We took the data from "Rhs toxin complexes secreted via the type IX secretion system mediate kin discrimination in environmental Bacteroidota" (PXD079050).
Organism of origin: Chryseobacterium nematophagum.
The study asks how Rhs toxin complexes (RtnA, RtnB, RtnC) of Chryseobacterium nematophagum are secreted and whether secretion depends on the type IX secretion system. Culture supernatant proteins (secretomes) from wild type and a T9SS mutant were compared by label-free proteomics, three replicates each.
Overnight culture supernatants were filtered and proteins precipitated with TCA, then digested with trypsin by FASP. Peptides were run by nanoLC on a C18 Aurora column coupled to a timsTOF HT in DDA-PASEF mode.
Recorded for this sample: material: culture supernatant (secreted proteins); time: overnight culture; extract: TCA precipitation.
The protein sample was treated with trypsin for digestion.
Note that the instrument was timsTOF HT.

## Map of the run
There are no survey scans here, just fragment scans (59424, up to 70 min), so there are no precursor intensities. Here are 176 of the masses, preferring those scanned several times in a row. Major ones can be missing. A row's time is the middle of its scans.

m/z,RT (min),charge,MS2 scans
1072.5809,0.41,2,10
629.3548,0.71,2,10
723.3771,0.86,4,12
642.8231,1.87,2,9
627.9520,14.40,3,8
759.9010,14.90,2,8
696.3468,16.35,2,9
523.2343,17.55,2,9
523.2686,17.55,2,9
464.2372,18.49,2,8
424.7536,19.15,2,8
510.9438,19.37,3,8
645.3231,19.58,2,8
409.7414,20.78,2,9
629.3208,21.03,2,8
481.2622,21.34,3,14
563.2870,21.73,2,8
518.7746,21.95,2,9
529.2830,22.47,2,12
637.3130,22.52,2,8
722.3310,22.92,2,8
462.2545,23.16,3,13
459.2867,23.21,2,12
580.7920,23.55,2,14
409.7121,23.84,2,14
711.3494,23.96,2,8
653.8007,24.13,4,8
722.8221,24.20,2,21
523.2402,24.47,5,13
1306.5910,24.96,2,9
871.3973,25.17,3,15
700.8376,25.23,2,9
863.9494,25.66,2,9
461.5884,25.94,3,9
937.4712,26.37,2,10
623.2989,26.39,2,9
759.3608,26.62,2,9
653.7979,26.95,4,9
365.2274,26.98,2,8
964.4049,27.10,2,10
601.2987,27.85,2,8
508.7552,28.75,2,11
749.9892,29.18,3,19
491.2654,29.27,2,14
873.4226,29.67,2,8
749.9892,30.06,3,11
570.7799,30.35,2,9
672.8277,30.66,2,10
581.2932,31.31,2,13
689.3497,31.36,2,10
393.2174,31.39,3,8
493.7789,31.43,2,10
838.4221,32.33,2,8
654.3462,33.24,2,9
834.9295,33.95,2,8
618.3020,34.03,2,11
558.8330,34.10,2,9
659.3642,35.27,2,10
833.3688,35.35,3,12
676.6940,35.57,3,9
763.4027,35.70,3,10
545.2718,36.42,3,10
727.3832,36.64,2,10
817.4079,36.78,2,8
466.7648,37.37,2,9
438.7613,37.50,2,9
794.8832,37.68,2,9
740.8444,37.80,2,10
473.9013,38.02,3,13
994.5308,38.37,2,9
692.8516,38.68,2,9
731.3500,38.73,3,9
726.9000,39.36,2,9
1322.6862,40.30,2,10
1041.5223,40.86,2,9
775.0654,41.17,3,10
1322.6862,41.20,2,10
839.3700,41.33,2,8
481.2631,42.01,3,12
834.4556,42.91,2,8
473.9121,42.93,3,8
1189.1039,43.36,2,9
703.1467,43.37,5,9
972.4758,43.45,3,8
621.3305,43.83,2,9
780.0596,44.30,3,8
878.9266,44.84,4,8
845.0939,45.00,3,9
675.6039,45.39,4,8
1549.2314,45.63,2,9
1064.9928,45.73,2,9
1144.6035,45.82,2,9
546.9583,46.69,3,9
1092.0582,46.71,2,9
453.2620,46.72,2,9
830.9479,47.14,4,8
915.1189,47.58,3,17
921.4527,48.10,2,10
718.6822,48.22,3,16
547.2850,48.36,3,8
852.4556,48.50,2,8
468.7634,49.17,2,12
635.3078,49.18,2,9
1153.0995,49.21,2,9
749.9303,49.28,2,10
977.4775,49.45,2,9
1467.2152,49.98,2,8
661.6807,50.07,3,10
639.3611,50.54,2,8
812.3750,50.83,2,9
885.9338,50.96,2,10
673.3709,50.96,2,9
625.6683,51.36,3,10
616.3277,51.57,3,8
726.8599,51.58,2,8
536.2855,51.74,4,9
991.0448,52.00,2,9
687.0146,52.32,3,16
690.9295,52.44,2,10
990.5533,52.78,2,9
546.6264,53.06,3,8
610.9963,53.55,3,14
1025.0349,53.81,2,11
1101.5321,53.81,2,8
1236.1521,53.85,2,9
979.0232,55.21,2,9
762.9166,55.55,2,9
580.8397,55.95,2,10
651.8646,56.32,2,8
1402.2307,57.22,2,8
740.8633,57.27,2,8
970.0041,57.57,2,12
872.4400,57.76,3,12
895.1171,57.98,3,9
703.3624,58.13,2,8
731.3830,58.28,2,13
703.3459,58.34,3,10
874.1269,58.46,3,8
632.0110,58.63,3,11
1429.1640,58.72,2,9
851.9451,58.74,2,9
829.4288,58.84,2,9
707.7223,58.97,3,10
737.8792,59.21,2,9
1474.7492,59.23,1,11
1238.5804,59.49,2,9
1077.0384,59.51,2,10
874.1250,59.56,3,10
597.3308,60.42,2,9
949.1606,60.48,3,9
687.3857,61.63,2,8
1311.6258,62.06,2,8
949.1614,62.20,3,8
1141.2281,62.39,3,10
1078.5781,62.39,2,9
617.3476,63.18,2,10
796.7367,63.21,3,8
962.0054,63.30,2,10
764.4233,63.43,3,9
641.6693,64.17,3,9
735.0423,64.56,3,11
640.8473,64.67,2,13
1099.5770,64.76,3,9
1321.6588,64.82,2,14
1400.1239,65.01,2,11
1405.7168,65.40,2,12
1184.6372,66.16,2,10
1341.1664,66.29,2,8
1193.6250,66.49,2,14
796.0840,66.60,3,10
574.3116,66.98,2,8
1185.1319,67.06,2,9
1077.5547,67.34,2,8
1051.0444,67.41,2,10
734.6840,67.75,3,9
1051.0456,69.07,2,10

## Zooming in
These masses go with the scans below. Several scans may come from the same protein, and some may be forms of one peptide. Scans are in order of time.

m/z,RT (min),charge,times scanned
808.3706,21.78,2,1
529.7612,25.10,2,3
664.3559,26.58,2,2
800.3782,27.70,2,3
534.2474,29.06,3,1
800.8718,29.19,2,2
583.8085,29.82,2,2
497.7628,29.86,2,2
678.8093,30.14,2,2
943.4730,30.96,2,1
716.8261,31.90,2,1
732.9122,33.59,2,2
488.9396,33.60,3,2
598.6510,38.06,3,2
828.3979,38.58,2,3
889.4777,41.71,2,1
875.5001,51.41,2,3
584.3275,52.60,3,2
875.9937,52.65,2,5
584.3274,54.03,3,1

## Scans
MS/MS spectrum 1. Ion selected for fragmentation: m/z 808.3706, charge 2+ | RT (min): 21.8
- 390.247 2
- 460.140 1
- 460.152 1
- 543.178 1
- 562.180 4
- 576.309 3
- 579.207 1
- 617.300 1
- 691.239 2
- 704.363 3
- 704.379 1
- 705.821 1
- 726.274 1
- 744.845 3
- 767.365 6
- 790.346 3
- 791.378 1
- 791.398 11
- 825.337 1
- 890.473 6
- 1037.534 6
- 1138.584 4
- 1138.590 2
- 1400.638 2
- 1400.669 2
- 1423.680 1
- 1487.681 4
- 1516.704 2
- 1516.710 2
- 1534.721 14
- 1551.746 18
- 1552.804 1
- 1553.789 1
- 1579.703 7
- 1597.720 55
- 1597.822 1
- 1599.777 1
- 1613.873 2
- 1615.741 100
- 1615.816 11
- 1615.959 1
Suggested sequence: QSM(ox)DTFVSQADKSR
Posterior probability: 99%
Alternative assignments: none
Ion assignments: 390.247 -> y3, 460.152 -> b4-H2O, 562.180 -> b5-NH3, 576.309 -> y5, 579.207 -> b5, 704.363 -> y6, 726.274 -> b6, 791.398 -> y7, 825.337 -> b7, 890.473 -> y8, 1037.534 -> y9, 1138.584 -> y10, 1400.638 -> y12, 1423.680 -> y13-CH4SO, 1487.681 -> y13, 1615.741 -> parent

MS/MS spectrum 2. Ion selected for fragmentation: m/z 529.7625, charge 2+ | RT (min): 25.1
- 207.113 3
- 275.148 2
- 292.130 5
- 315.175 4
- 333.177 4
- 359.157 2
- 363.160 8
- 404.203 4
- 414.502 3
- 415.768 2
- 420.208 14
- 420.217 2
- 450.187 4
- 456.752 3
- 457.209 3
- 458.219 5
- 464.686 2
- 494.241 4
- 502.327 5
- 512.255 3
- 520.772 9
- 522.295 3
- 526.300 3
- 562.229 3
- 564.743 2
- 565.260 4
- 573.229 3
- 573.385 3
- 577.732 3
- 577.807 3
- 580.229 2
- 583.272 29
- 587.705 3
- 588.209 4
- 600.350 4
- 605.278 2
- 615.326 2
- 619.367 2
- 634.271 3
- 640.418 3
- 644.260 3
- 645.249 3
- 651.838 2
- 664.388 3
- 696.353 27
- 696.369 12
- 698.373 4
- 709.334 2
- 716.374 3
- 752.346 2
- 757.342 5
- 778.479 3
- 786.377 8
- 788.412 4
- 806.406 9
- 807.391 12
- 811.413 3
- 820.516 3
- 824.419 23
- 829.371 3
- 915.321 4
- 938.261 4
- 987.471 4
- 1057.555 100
Suggested sequence: AYQLYSEGK
Posterior probability: 99%
Alternative assignments: none
Ion assignments: 207.113 -> a2, 333.177 -> y3, 363.160 -> b3, 404.203 -> y7-NH3++, 420.208 -> y4, 494.241 -> y8++, 565.260 -> y5-H2O, 583.272 -> y5, 696.353 -> y6, 806.406 -> y7-H2O, 807.391 -> y7-NH3, 824.419 -> y7, 987.471 -> y8

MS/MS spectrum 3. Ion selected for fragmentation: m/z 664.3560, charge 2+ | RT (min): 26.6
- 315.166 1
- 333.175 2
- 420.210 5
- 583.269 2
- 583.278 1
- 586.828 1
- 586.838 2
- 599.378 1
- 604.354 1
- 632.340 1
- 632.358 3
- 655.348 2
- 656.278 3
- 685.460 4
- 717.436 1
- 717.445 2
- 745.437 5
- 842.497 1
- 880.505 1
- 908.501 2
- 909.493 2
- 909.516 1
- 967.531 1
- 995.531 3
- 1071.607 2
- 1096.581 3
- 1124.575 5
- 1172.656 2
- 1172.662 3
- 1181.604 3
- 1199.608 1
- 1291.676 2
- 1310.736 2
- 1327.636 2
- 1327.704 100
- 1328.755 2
Relative to scan 2, the neutral mass is about 269.19 Da heavier. Recurring here: scan 2's y3, y4 and y5. Shifted by that mass: scan 2's b3 to 632.358 (b5 here).
Suggested sequence: LRAYQLYSEGK
Posterior probability: 99%
Alternative assignments: none
Ion assignments: 315.166 -> y3-H2O, 333.175 -> y3, 420.210 -> y4, 583.269 -> y5, 604.354 -> a5, 632.358 -> b5, 655.348 -> parent-H2O++, 717.445 -> a6, 745.437 -> b6, 880.505 -> a7, 908.501 -> b7, 967.531 -> a8, 995.531 -> b8, 1096.581 -> a9, 1124.575 -> b9, 1181.604 -> b10, 1327.704 -> parent

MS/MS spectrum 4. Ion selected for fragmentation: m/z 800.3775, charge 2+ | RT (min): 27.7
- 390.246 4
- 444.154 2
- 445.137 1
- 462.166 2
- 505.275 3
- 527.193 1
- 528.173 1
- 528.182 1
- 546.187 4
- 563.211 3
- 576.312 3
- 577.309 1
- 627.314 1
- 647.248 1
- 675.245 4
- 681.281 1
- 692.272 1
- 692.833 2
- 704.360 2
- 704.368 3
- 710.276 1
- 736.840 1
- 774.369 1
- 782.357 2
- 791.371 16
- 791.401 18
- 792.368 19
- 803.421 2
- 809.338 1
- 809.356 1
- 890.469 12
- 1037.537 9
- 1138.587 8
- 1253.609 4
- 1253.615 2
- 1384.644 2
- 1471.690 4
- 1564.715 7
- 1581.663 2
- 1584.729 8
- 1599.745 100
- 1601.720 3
Against scan 1, this peptide measures about 15.99 Da lighter. Shared peaks include that scan's y3, y5, y6, y7, y8, y9 and y10. Moved by the same mass: that scan's b5 to 563.211, b6 to 710.276, b7 to 809.356, y12 to 1384.644, y13 to 1471.690.
Suggested sequence: QSMDTFVSQADKSR
Posterior probability: 99%
Alternative assignments: none
Ion assignments: 390.246 -> y3, 444.154 -> b4-H2O, 445.137 -> b4-NH3, 462.166 -> b4, 505.275 -> y4, 546.187 -> b5-NH3, 563.211 -> b5, 576.312 -> y5, 627.314 -> y11++, 692.272 -> b6-H2O, 692.833 -> y12++, 704.368 -> y6, 710.276 -> b6, 774.369 -> y7-NH3, 791.371 -> parent-H2O++, 791.401 -> y7, 809.356 -> b7, 890.469 -> y8, 1037.537 -> y9, 1138.587 -> y10, 1253.615 -> y11, 1384.644 -> y12, 1471.690 -> y13, 1599.745 -> parent

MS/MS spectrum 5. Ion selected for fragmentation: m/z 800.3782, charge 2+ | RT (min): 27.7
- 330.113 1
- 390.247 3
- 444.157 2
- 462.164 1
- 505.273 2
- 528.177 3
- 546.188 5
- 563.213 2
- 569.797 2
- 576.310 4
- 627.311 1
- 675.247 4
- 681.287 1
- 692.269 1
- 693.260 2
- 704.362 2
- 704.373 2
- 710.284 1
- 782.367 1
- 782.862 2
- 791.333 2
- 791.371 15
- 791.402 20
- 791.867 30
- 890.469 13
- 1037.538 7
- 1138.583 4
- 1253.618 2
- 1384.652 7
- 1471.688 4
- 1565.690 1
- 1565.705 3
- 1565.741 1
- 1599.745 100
The same precursor as scan 4 and at about the same time. Recurring here: scan 4's y7, y8, y9, y10, y11, y11++, y12 and y13.
Suggested sequence: QSMDTFVSQADKSR
Posterior probability: 99%
Alternative assignments: none
Ion assignments: 330.113 -> b3-NH3, 390.247 -> y3, 444.157 -> b4-H2O, 462.164 -> b4, 505.273 -> y4, 546.188 -> b5-NH3, 563.213 -> b5, 569.797 -> y10++, 576.310 -> y5, 627.311 -> y11++, 692.269 -> b6-H2O, 693.260 -> b6-NH3, 704.373 -> y6, 710.284 -> b6, 791.333 -> b7-H2O, 791.371 -> parent-H2O++, 791.402 -> y7, 791.867 -> parent-NH3++, 890.469 -> y8, 1037.538 -> y9, 1138.583 -> y10, 1253.618 -> y11, 1384.652 -> y12, 1471.688 -> y13, 1599.745 -> parent

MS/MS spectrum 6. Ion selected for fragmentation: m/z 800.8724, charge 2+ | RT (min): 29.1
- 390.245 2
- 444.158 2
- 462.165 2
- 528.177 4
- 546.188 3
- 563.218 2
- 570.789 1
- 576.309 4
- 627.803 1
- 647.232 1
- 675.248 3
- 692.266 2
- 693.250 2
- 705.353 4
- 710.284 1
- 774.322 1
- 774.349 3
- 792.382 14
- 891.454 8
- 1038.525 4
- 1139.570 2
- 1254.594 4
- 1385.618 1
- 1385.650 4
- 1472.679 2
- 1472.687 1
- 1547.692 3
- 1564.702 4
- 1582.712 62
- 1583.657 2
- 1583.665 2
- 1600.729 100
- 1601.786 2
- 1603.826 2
Against scan 5, this peptide measures about 0.99 Da heavier. Shared peaks include scan 5's b4, b5, b6, y3 and y5. Moved by the same mass: that scan's y6 to 705.353, y7 to 792.382, y8 to 891.454, y9 to 1038.525, y10 to 1139.570.
Suggested sequence: QSMDTFVSQ(deam)ADKSR
Posterior probability: 99%
Alternative assignments: none
Ion assignments: 390.245 -> y3, 444.158 -> b4-H2O, 462.165 -> b4, 546.188 -> b5-NH3, 563.218 -> b5, 576.309 -> y5, 627.803 -> y11++, 692.266 -> b6-H2O, 693.250 -> b6-NH3, 705.353 -> y6, 710.284 -> b6, 792.382 -> y7, 891.454 -> y8, 1038.525 -> y9, 1139.570 -> y10, 1254.594 -> y11, 1385.650 -> y12, 1472.679 -> y13, 1600.729 -> parent

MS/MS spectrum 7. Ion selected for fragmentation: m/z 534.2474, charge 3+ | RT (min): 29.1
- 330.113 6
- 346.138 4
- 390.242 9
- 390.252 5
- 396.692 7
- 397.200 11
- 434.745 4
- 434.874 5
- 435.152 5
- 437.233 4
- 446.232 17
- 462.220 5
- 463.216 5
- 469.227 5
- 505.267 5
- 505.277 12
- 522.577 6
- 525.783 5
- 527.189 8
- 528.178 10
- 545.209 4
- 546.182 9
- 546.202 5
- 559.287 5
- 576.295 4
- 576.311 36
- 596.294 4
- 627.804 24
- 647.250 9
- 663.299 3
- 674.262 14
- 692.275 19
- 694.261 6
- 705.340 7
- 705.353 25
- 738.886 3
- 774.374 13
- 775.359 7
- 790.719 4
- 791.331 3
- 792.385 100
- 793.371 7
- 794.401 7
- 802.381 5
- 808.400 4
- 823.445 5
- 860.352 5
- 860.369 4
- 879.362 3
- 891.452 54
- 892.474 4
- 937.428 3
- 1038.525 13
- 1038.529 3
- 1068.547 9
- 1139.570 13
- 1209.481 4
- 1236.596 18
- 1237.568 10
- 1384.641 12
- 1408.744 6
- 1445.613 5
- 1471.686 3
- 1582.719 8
The same neutral mass as scan 6, in a different charge state and at about the same time. Shared peaks include that scan's y3, y5, y6, y7, y8, y9, y10 and y11++.
Suggested sequence: QSMDTFVSQ(deam)ADKSR
Posterior probability: 99%
Alternative assignments: none
Ion assignments: 330.113 -> b3-NH3, 390.242 -> y3, 396.692 -> y7++, 435.152 -> internal-SMDT, 446.232 -> y8++, 463.216 -> internal-DTFV, 505.277 -> y4, 545.209 -> b5-H2O, 546.182 -> b5-NH3, 559.287 -> y5-NH3, 576.311 -> y5, 627.804 -> y11++, 692.275 -> b6-H2O, 705.353 -> y6, 774.374 -> y7-H2O, 775.359 -> y7-NH3, 791.331 -> b7-H2O, 792.385 -> y7, 879.362 -> b8-NH3, 891.452 -> y8, 1038.525 -> y9, 1139.570 -> y10, 1236.596 -> y11-H2O, 1237.568 -> y11-NH3

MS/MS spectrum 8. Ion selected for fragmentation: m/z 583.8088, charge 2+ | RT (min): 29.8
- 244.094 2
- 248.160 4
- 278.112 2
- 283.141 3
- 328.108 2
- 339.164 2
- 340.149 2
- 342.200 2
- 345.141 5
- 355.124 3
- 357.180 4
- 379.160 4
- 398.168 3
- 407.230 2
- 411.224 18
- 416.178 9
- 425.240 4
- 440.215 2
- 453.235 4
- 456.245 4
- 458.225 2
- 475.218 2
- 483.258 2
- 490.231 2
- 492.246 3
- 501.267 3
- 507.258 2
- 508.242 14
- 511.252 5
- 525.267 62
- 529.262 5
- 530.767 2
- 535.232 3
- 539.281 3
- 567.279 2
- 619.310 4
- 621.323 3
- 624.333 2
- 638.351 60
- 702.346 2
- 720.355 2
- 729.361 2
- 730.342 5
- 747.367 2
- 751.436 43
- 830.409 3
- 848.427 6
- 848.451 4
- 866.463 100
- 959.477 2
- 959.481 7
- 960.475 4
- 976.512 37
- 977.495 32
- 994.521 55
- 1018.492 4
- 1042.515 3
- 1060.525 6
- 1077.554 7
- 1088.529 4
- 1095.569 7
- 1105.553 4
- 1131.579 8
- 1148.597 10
Suggested sequence: ATQDLINYTK
Posterior probability: 99%
Alternative assignments: none
Ion assignments: 244.094 -> internal-QD, 248.160 -> y2, 278.112 -> internal-NY, 283.141 -> b3-H2O, 342.200 -> internal-DLI, 345.141 -> internal-TQD, 357.180 -> internal-QDL, 379.160 -> internal-NYT, 398.168 -> b4-H2O, 411.224 -> y3, 416.178 -> b4, 456.245 -> internal-DLIN, 458.225 -> internal-TQDL, 492.246 -> internal-INYT, 501.267 -> a5, 507.258 -> y4-H2O, 508.242 -> y4-NH3, 511.252 -> b5-H2O, 525.267 -> y4, 529.262 -> b5, 539.281 -> y9-H2O++, 621.323 -> y5-NH3, 624.333 -> b6-H2O, 638.351 -> y5, 751.436 -> y6, 848.451 -> y7-H2O, 866.463 -> y7, 976.512 -> y8-H2O, 977.495 -> y8-NH3, 994.521 -> y8, 1077.554 -> y9-H2O, 1095.569 -> y9

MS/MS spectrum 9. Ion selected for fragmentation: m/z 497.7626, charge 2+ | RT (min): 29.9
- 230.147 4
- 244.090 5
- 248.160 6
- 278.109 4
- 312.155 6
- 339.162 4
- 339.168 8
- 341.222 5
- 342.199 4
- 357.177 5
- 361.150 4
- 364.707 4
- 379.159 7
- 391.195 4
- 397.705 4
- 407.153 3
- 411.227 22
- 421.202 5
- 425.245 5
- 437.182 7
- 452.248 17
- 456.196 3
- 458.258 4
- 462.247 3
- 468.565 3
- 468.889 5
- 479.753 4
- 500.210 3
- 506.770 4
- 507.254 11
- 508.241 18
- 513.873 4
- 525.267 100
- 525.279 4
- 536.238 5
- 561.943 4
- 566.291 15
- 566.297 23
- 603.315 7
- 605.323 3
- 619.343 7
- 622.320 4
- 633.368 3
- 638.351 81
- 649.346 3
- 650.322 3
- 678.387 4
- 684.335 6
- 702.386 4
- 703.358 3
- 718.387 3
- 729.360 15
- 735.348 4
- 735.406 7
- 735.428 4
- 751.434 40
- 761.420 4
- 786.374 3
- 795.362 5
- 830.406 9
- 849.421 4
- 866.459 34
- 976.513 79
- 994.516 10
Compared with scan 8, the neutral mass is about 172.09 Da lighter. Recurring here: scan 8's y2, y3, y4, y5, y6 and y7. Shifted by that mass: scan 8's b4 to 244.090 (b2 here), b5 to 357.177 (b3 here).
Suggested sequence: QDLINYTK
Posterior probability: 99%
Alternative assignments: none
Ion assignments: 230.147 -> y2-H2O, 244.090 -> b2, 248.160 -> y2, 339.168 -> b3-H2O, 357.177 -> b3, 361.150 -> internal-NYT-H2O, 379.159 -> internal-NYT, 391.195 -> internal-INY, 411.227 -> y3, 452.248 -> b4-H2O, 507.254 -> y4-H2O, 508.241 -> y4-NH3, 525.267 -> y4, 566.291 -> b5-H2O, 638.351 -> y5, 729.360 -> b6-H2O, 751.434 -> y6, 830.406 -> b7-H2O, 866.459 -> y7, 994.516 -> parent

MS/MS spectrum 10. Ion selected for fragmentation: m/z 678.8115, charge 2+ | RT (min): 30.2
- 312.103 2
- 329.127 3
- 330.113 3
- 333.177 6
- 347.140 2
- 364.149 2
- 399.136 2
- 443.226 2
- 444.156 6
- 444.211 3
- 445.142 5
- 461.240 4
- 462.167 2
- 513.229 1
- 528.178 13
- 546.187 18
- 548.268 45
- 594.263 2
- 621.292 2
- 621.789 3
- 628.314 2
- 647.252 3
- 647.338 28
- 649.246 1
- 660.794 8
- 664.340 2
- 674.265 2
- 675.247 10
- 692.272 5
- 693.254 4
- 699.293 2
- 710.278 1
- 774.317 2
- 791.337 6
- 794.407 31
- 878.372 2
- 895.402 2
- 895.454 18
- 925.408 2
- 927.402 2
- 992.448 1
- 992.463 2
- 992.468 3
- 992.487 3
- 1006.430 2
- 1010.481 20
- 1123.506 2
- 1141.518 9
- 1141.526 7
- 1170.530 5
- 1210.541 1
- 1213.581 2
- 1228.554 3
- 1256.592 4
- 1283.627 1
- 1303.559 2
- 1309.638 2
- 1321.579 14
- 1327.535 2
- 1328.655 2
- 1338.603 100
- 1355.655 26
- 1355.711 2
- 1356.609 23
Relative to scan 4, the neutral mass is about 243.13 Da lighter. The peaks in common include scan 4's b4 and b6. Shifted by that mass: that scan's y5 to 333.177 (y3 here), y6 to 461.240 (y4 here), y7 to 548.268 (y5 here), y8 to 647.338 (y6 here), y9 to 794.407 (y7 here).
Suggested sequence: QSMDTFVSQADK
Posterior probability: 99%
Alternative assignments: none
Ion assignments: 329.127 -> b3-H2O, 330.113 -> b3-NH3, 333.177 -> y3, 347.140 -> b3, 364.149 -> internal-DTF, 443.226 -> y4-H2O, 444.156 -> b4-H2O, 444.211 -> y4-NH3, 445.142 -> b4-NH3, 461.240 -> y4, 462.167 -> b4, 546.187 -> b5-NH3, 548.268 -> y5, 647.338 -> y6, 692.272 -> b6-H2O, 693.254 -> b6-NH3, 710.278 -> b6, 791.337 -> b7-H2O, 794.407 -> y7, 878.372 -> b8-H2O, 895.454 -> y8, 992.468 -> y9-H2O, 1006.430 -> b9-H2O, 1010.481 -> y9, 1123.506 -> y10-H2O, 1141.518 -> y10, 1210.541 -> y11-H2O, 1228.554 -> y11, 1356.609 -> parent

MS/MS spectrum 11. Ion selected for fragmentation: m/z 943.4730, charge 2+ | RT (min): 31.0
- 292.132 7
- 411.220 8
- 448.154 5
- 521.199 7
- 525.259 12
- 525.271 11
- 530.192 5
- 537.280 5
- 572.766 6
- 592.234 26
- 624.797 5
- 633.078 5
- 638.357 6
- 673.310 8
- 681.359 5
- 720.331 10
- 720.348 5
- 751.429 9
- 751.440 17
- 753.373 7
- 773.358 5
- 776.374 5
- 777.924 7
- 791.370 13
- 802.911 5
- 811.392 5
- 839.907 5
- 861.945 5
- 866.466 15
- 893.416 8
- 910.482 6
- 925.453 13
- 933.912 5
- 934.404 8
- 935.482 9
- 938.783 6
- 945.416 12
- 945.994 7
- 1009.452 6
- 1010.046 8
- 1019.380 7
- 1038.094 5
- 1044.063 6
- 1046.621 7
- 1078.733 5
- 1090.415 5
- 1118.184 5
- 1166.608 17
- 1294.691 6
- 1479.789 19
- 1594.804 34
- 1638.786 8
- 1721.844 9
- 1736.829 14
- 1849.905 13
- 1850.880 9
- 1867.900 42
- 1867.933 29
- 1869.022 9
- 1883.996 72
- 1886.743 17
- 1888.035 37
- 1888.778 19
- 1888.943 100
Against scan 8, this peptide measures about 719.33 Da heavier. The peaks in common include scan 8's y3, y4, y5, y6 and y7.
Suggested sequence: YQDNAKATQDLINYTK
Posterior probability: 99%
Alternative assignments: none
Ion assignments: 292.132 -> b2, 411.220 -> y3, 521.199 -> b4, 525.271 -> y4, 592.234 -> b5, 624.797 -> b11++, 638.357 -> y5, 720.331 -> b6, 751.440 -> y6, 773.358 -> b7-H2O, 791.370 -> b7, 811.392 -> b14-NH3++, 861.945 -> y15++, 866.466 -> y7, 1166.608 -> y10, 1294.691 -> y11, 1479.789 -> y13, 1594.804 -> y14, 1638.786 -> b14, 1721.844 -> b15-H2O

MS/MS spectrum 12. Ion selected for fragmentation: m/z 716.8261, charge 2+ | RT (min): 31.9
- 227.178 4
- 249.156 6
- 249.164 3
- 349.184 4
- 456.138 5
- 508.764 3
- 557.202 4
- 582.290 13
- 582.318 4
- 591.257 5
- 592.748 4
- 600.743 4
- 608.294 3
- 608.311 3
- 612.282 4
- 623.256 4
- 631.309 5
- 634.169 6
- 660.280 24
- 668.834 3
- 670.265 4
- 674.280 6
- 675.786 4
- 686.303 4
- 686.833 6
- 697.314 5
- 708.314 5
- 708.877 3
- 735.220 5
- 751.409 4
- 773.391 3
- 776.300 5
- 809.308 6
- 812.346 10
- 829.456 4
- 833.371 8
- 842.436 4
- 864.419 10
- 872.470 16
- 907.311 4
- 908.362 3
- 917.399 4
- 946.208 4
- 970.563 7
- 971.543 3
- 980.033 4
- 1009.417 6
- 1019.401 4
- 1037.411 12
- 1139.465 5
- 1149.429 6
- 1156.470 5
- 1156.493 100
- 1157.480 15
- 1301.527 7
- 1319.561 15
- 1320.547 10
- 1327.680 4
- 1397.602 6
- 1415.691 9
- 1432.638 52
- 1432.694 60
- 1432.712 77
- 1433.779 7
Suggested sequence: LYFT(-h2o)NDDYANSK
Posterior probability: 80%
Alternative assignments: something else (confidence 20%)
Ion assignments: 249.156 -> a2, 582.290 -> y5, 660.280 -> y11++, 697.314 -> y6, 708.314 -> parent-NH3++, 812.346 -> y7, 908.362 -> y8-H2O, 1009.417 -> y9, 1139.465 -> y10-NH3, 1156.493 -> y10, 1301.527 -> y11-H2O, 1319.561 -> y11, 1432.638 -> parent

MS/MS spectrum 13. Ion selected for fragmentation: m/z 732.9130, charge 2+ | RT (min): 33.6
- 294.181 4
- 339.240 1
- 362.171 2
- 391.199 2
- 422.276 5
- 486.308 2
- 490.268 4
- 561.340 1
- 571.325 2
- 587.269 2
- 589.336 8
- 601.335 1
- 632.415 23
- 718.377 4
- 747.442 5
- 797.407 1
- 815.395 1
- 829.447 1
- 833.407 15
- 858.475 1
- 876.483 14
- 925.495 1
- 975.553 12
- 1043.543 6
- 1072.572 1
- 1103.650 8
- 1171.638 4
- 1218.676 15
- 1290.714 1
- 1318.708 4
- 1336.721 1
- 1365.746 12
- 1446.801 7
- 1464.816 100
Suggested sequence: VFDKVEDPIKFK
Posterior probability: 99%
Alternative assignments: none
Ion assignments: 294.181 -> y2, 339.240 -> internal-PIK, 362.171 -> b3, 391.199 -> internal-FDK, 422.276 -> y3, 486.308 -> internal-PIKF, 490.268 -> b4, 561.340 -> a5, 571.325 -> b5-H2O, 589.336 -> b5, 632.415 -> y5, 718.377 -> b6, 747.442 -> y6, 815.395 -> b7-H2O, 833.407 -> b7, 858.475 -> y7-H2O, 876.483 -> y7, 975.553 -> y8, 1043.543 -> b9, 1103.650 -> y9, 1171.638 -> b10, 1218.676 -> y10, 1290.714 -> a11, 1318.708 -> b11, 1365.746 -> y11, 1464.816 -> parent

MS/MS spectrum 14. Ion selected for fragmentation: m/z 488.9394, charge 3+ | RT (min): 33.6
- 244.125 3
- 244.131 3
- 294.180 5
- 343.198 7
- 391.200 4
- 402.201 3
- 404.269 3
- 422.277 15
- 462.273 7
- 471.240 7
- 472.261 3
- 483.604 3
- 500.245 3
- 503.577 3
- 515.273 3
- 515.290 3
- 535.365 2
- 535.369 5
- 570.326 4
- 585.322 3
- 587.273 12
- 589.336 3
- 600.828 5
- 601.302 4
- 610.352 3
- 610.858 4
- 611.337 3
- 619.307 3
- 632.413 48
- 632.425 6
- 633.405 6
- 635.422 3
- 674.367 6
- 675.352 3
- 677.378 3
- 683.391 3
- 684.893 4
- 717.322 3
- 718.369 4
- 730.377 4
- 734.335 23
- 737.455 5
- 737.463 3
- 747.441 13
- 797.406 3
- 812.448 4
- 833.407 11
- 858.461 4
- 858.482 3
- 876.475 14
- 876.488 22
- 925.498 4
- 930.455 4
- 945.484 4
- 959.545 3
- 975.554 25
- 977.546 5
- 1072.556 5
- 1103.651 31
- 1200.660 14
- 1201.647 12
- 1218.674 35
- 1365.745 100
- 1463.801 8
The same neutral mass as scan 13, in a different charge state and at about the same time. The peaks in common include scan 13's y3, y5, y6, y7, y8, y9, y10 and y11.
Suggested sequence: VFDKVEDPIKFK
Posterior probability: 99%
Alternative assignments: none
Ion assignments: 244.131 -> internal-DK, 294.180 -> y2, 343.198 -> internal-DKV, 391.200 -> internal-FDK, 404.269 -> y3-H2O, 422.277 -> y3, 472.261 -> b4-H2O, 535.365 -> y4, 589.336 -> b5, 632.413 -> y5, 674.367 -> y11-H2O++, 747.441 -> y6, 833.407 -> b7, 858.482 -> y7-H2O, 876.488 -> y7, 930.455 -> b8, 975.554 -> y8, 1103.651 -> y9, 1200.660 -> y10-H2O, 1201.647 -> y10-NH3, 1218.674 -> y10, 1365.745 -> y11

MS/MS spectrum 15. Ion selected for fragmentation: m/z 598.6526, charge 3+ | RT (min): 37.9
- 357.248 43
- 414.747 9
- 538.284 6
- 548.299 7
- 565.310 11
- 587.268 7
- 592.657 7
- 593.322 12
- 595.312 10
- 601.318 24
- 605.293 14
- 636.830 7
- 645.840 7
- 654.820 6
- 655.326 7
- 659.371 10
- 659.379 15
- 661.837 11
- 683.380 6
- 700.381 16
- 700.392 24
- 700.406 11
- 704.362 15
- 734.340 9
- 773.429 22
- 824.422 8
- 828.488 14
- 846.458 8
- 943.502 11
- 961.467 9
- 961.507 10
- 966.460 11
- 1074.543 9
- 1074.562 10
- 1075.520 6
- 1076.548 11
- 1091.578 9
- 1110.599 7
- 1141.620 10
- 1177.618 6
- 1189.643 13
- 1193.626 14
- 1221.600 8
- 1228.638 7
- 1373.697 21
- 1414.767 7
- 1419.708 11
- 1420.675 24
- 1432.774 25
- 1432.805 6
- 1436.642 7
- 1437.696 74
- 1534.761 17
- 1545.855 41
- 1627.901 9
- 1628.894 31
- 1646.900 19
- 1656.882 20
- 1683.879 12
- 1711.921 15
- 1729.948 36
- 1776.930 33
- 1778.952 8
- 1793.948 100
Suggested sequence: M(ox)TLDKVFDKVEDPIK
Posterior probability: 99%
Alternative assignments: none
Ion assignments: 357.248 -> y3, 414.747 -> y7++, 592.657 -> parent-H2O+++, 601.318 -> y5, 605.293 -> b5, 659.371 -> y11++, 661.837 -> b11++, 700.392 -> y6, 704.362 -> b6, 773.429 -> y13++, 824.422 -> b14++, 828.488 -> y7, 943.502 -> y8, 966.460 -> b8, 1076.548 -> b9-H2O, 1189.643 -> y10, 1193.626 -> b10, 1373.697 -> b12-CH4SO, 1414.767 -> y12-H2O, 1419.708 -> b12-H2O, 1420.675 -> b12-NH3, 1432.774 -> y12, 1437.696 -> b12, 1534.761 -> b13, 1545.855 -> y13, 1628.894 -> y14-H2O, 1646.900 -> y14

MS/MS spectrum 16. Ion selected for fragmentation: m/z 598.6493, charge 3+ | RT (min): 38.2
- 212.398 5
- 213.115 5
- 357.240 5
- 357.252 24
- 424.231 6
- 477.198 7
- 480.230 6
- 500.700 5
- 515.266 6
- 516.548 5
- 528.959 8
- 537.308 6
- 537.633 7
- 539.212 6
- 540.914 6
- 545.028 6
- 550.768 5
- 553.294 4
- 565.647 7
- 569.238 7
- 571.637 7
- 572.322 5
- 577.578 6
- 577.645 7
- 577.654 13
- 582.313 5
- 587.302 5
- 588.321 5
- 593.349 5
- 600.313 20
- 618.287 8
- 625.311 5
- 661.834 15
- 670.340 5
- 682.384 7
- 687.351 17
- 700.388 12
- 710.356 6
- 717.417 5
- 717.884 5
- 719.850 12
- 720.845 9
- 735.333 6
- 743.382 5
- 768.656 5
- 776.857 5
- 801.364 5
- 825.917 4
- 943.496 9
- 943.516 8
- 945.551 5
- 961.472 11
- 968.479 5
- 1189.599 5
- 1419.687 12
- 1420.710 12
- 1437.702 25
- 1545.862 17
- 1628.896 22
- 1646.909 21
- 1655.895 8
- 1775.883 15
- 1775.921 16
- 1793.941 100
The same precursor as scan 15 and at about the same time. Recurring here: that scan's b11++, b12, y3, y6, y8, y13 and y14.
Suggested sequence: M(ox)TLDKVFDKVEDPIK
Posterior probability: 99%
Alternative assignments: none
Ion assignments: 357.252 -> y3, 661.834 -> b11++, 682.384 -> y6-H2O, 700.388 -> y6, 710.356 -> b12-H2O++, 943.516 -> y8, 1419.687 -> b12-H2O, 1437.702 -> b12, 1545.862 -> y13, 1628.896 -> y14-H2O, 1646.909 -> y14, 1793.941 -> parent

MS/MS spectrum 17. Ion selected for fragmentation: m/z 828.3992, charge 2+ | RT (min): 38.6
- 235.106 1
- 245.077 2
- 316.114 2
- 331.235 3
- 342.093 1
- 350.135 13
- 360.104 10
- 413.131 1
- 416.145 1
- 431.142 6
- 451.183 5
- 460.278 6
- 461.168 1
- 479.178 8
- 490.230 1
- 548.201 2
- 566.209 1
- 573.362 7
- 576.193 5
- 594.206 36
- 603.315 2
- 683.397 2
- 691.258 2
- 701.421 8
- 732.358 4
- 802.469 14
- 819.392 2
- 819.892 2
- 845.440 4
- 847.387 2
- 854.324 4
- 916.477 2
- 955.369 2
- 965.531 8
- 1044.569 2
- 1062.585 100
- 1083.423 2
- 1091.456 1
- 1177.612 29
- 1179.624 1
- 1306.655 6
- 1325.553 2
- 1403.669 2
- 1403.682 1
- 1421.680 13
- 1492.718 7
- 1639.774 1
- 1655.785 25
Suggested sequence: YADEDPYTQLEIAK
Posterior probability: 99%
Alternative assignments: none
Ion assignments: 235.106 -> b2, 245.077 -> internal-DE, 316.114 -> internal-ADE, 331.235 -> y3, 342.093 -> internal-DED-H2O, 350.135 -> b3, 360.104 -> internal-DED, 431.142 -> internal-ADED, 451.183 -> a4, 460.278 -> y4, 461.168 -> b4-H2O, 479.178 -> b4, 490.230 -> internal-PYTQ, 566.209 -> a5, 573.362 -> y5, 576.193 -> b5-H2O, 594.206 -> b5, 603.315 -> internal-PYTQL, 691.258 -> b6, 701.421 -> y6, 732.358 -> internal-PYTQLE, 802.469 -> y7, 819.392 -> parent-H2O++, 819.892 -> parent-H2O++ M+1, 854.324 -> b7, 955.369 -> b8, 965.531 -> y8, 1044.569 -> y9-H2O, 1062.585 -> y9, 1083.423 -> b9, 1177.612 -> y10, 1306.655 -> y11, 1325.553 -> b11, 1403.669 -> y12-H2O, 1421.680 -> y12, 1492.718 -> y13, 1655.785 -> parent

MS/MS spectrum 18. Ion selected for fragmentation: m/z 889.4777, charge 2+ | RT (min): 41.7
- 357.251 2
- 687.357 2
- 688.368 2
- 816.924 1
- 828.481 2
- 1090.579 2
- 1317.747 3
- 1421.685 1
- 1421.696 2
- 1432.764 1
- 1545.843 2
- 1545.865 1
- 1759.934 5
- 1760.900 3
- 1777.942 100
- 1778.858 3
Compared with scan 16, this peptide measures about 15.99 Da lighter. Shared peaks include scan 16's y3 and y13. Shifted by that mass: scan 16's b12 to 1421.696.
Suggested sequence: MTLDKVFDKVEDPIK
Posterior probability: 90%
Alternative assignments: none
Ion assignments: 357.251 -> y3, 688.368 -> b6, 828.481 -> y7, 1090.579 -> y9, 1317.747 -> y11, 1421.696 -> b12, 1432.764 -> y12, 1545.843 -> y13, 1777.942 -> parent

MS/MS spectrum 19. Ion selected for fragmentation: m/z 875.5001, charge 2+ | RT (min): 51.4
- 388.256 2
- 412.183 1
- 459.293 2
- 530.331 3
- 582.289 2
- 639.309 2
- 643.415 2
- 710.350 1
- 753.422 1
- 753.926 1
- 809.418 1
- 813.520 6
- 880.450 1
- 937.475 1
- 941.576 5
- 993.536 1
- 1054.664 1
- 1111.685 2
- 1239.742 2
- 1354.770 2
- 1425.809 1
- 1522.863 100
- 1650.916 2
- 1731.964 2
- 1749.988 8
Suggested sequence: VQPADQGLQGLIAAGLAK
Posterior probability: 99%
Alternative assignments: none
Ion assignments: 388.256 -> y4, 412.183 -> internal-QPAD, 459.293 -> y5, 530.331 -> y6, 582.289 -> internal-PADQGL, 639.309 -> b6, 643.415 -> y7, 753.422 -> y16-NH3++, 753.926 -> y16-NH3++ M+1, 809.418 -> b8, 813.520 -> y9, 937.475 -> b9, 941.576 -> y10, 1054.664 -> y11, 1111.685 -> y12, 1239.742 -> y13, 1354.770 -> y14, 1425.809 -> y15, 1522.863 -> y16, 1650.916 -> y17, 1749.988 -> parent

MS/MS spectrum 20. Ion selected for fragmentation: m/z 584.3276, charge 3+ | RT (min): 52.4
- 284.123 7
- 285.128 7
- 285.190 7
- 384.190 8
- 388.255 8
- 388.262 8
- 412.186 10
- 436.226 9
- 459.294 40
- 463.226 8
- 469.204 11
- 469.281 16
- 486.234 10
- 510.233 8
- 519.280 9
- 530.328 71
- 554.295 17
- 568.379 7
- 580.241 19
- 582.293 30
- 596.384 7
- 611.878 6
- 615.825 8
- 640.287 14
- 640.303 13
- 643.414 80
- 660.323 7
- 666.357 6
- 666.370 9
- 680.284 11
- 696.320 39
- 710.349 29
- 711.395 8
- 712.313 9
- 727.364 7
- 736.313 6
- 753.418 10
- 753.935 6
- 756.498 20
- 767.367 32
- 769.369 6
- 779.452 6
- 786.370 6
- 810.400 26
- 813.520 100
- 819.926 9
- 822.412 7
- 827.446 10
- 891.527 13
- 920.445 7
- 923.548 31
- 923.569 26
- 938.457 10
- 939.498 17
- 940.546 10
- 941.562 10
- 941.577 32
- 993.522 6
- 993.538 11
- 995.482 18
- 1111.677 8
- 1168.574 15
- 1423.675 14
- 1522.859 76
Compared with scan 19, the neutral mass is about 0.98 Da heavier. The peaks in common include scan 19's y4, y5, y6, y7, y9, y10, y12 and y16. Shifted by that mass: scan 19's b6 to 640.287, b8 to 810.400, b9 to 938.457.
Suggested sequence: VQ(deam)PADQGLQGLIAAGLAK
Posterior probability: 65%
Alternative assignments: VQPADQ(deam)GLQGLIAAGLAK (confidence 30%)
Ion assignments (best match): 284.123 -> internal-PAD, 388.255 -> y4, 459.294 -> y5, 469.204 -> internal-PADQG, 530.328 -> y6, 582.293 -> internal-PADQGL, 640.287 -> b6, 643.414 -> y7, 680.284 -> b7-NH3, 753.418 -> y16-NH3++, 756.498 -> y8, 810.400 -> b8, 813.520 -> y9, 920.445 -> b9-H2O, 938.457 -> b9, 941.577 -> y10, 995.482 -> b10, 1111.677 -> y12, 1522.859 -> y16

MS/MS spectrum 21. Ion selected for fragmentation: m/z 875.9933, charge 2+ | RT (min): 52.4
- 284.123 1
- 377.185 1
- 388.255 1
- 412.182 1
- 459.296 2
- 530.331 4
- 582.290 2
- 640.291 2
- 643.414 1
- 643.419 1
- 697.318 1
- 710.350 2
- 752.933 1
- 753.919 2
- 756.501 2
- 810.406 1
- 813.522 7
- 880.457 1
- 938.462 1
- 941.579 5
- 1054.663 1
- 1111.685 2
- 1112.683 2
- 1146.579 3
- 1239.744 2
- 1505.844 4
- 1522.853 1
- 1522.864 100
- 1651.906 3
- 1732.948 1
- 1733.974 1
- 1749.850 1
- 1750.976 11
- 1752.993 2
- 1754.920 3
Relative to scan 19, the neutral mass is about 0.99 Da heavier. Shared peaks include that scan's y6, y7, y9, y10, y11, y12, y13 and y16. Shifted by that mass: scan 19's b6 to 640.291, b8 to 810.406, b9 to 938.462, y17 to 1651.906.
Suggested sequence: VQ(deam)PADQGLQGLIAAGLAK
Posterior probability: 98%
Alternative assignments: none
Ion assignments: 284.123 -> internal-PAD, 388.255 -> y4, 412.182 -> internal-PADQ, 459.296 -> y5, 530.331 -> y6, 582.290 -> internal-PADQGL, 640.291 -> b6, 643.414 -> y7, 697.318 -> b7, 752.933 -> y16-H2O++, 756.501 -> y8, 810.406 -> b8, 813.522 -> y9, 938.462 -> b9, 941.579 -> y10, 1054.663 -> y11, 1111.685 -> y12, 1112.683 -> y12 M+1, 1239.744 -> y13, 1505.844 -> y16-NH3, 1522.864 -> y16, 1651.906 -> y17, 1750.976 -> parent

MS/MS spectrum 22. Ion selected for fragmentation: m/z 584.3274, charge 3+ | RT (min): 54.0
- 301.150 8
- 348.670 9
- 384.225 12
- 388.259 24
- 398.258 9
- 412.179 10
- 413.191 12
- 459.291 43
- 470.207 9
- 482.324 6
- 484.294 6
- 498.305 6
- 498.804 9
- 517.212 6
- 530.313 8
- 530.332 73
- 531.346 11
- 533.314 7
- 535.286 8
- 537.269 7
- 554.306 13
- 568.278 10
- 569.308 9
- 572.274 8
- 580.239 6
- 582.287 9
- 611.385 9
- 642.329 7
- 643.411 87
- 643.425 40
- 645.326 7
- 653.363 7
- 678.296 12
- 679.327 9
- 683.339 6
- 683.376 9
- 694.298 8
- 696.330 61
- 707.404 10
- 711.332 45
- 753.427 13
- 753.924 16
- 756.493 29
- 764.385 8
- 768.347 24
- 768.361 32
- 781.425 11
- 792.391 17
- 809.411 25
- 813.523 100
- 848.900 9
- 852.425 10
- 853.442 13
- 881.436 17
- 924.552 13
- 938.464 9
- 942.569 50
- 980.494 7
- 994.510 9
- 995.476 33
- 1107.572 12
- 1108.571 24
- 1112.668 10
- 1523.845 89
Same neutral mass as scan 21, at another charge, but 2 min later. A modification may sit on another residue here, which would move the fragments between the two sites. Recurring here: scan 21's b9, y4, y5, y6, y7, y8 and y9.
Suggested sequence: VQPADQGLQ(deam)GLIAAGLAK
Posterior probability: 99%
Alternative assignments: none
Ion assignments: 388.259 -> y4, 459.291 -> y5, 530.332 -> y6, 582.287 -> internal-PADQGL, 643.411 -> y7, 696.330 -> b7, 753.427 -> y16-H2O++, 753.924 -> y16-NH3++, 756.493 -> y8, 781.425 -> a8, 792.391 -> b8-NH3, 809.411 -> b8, 813.523 -> y9, 938.464 -> b9, 942.569 -> y10, 995.476 -> b10, 1108.571 -> b11, 1112.668 -> y12, 1523.845 -> y16

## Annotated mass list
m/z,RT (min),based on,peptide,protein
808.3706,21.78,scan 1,QSM(ox)DTFVSQADKSR,Tetratricopeptide repeat protein (A0A3M7L824)
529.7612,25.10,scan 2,AYQLYSEGK,Tetratricopeptide repeat protein (A0A3M7L824)
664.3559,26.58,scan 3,LRAYQLYSEGK,Tetratricopeptide repeat protein (A0A3M7L824)
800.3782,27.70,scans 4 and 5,QSMDTFVSQADKSR,Tetratricopeptide repeat protein (A0A3M7L824)
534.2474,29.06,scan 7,QSMDTFVSQ(deam)ADKSR,Tetratricopeptide repeat protein (A0A3M7L824)
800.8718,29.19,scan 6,QSMDTFVSQ(deam)ADKSR,Tetratricopeptide repeat protein (A0A3M7L824)
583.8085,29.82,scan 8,ATQDLINYTK,Tetratricopeptide repeat protein (A0A3M7L824)
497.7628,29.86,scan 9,QDLINYTK,Tetratricopeptide repeat protein (A0A3M7L824)
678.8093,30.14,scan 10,QSMDTFVSQADK,Tetratricopeptide repeat protein (A0A3M7L824)
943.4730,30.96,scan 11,YQDNAKATQDLINYTK,Tetratricopeptide repeat protein (A0A3M7L824)
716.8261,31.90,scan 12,LYFT(-h2o)NDDYANSK (uncertain),"Tetratricopeptide repeat protein (A0A3M7L824), if the peptide is right"
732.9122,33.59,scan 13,VFDKVEDPIKFK,Tetratricopeptide repeat protein (A0A3M7L824)
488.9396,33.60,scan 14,VFDKVEDPIKFK,Tetratricopeptide repeat protein (A0A3M7L824)
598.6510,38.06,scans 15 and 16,M(ox)TLDKVFDKVEDPIK,Tetratricopeptide repeat protein (A0A3M7L824)
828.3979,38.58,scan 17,YADEDPYTQLEIAK,Tetratricopeptide repeat protein (A0A3M7L824)
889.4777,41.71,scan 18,MTLDKVFDKVEDPIK,Tetratricopeptide repeat protein (A0A3M7L824)
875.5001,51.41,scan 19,VQPADQGLQGLIAAGLAK,Tetratricopeptide repeat protein (A0A3M7L824)
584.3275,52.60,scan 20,VQ(deam)PADQGLQGLIAAGLAK (site uncertain),Tetratricopeptide repeat protein (A0A3M7L824)
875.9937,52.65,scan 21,VQ(deam)PADQGLQGLIAAGLAK,Tetratricopeptide repeat protein (A0A3M7L824)
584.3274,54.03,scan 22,VQPADQGLQ(deam)GLIAAGLAK,Tetratricopeptide repeat protein (A0A3M7L824)

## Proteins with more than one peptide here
- Scans 1, 2, 3, 4, 5, 6, 7, 8, 9, 10, 11, 13, 14, 15, 16, 17, 18, 19, 20, 21 and 22: 11 peptides of Tetratricopeptide repeat protein (D1632_17585, A0A3M7L824). These scans cover residues 250-279, 292-319 and 325-356 of its 549 residues. Scan 12 may belong here too.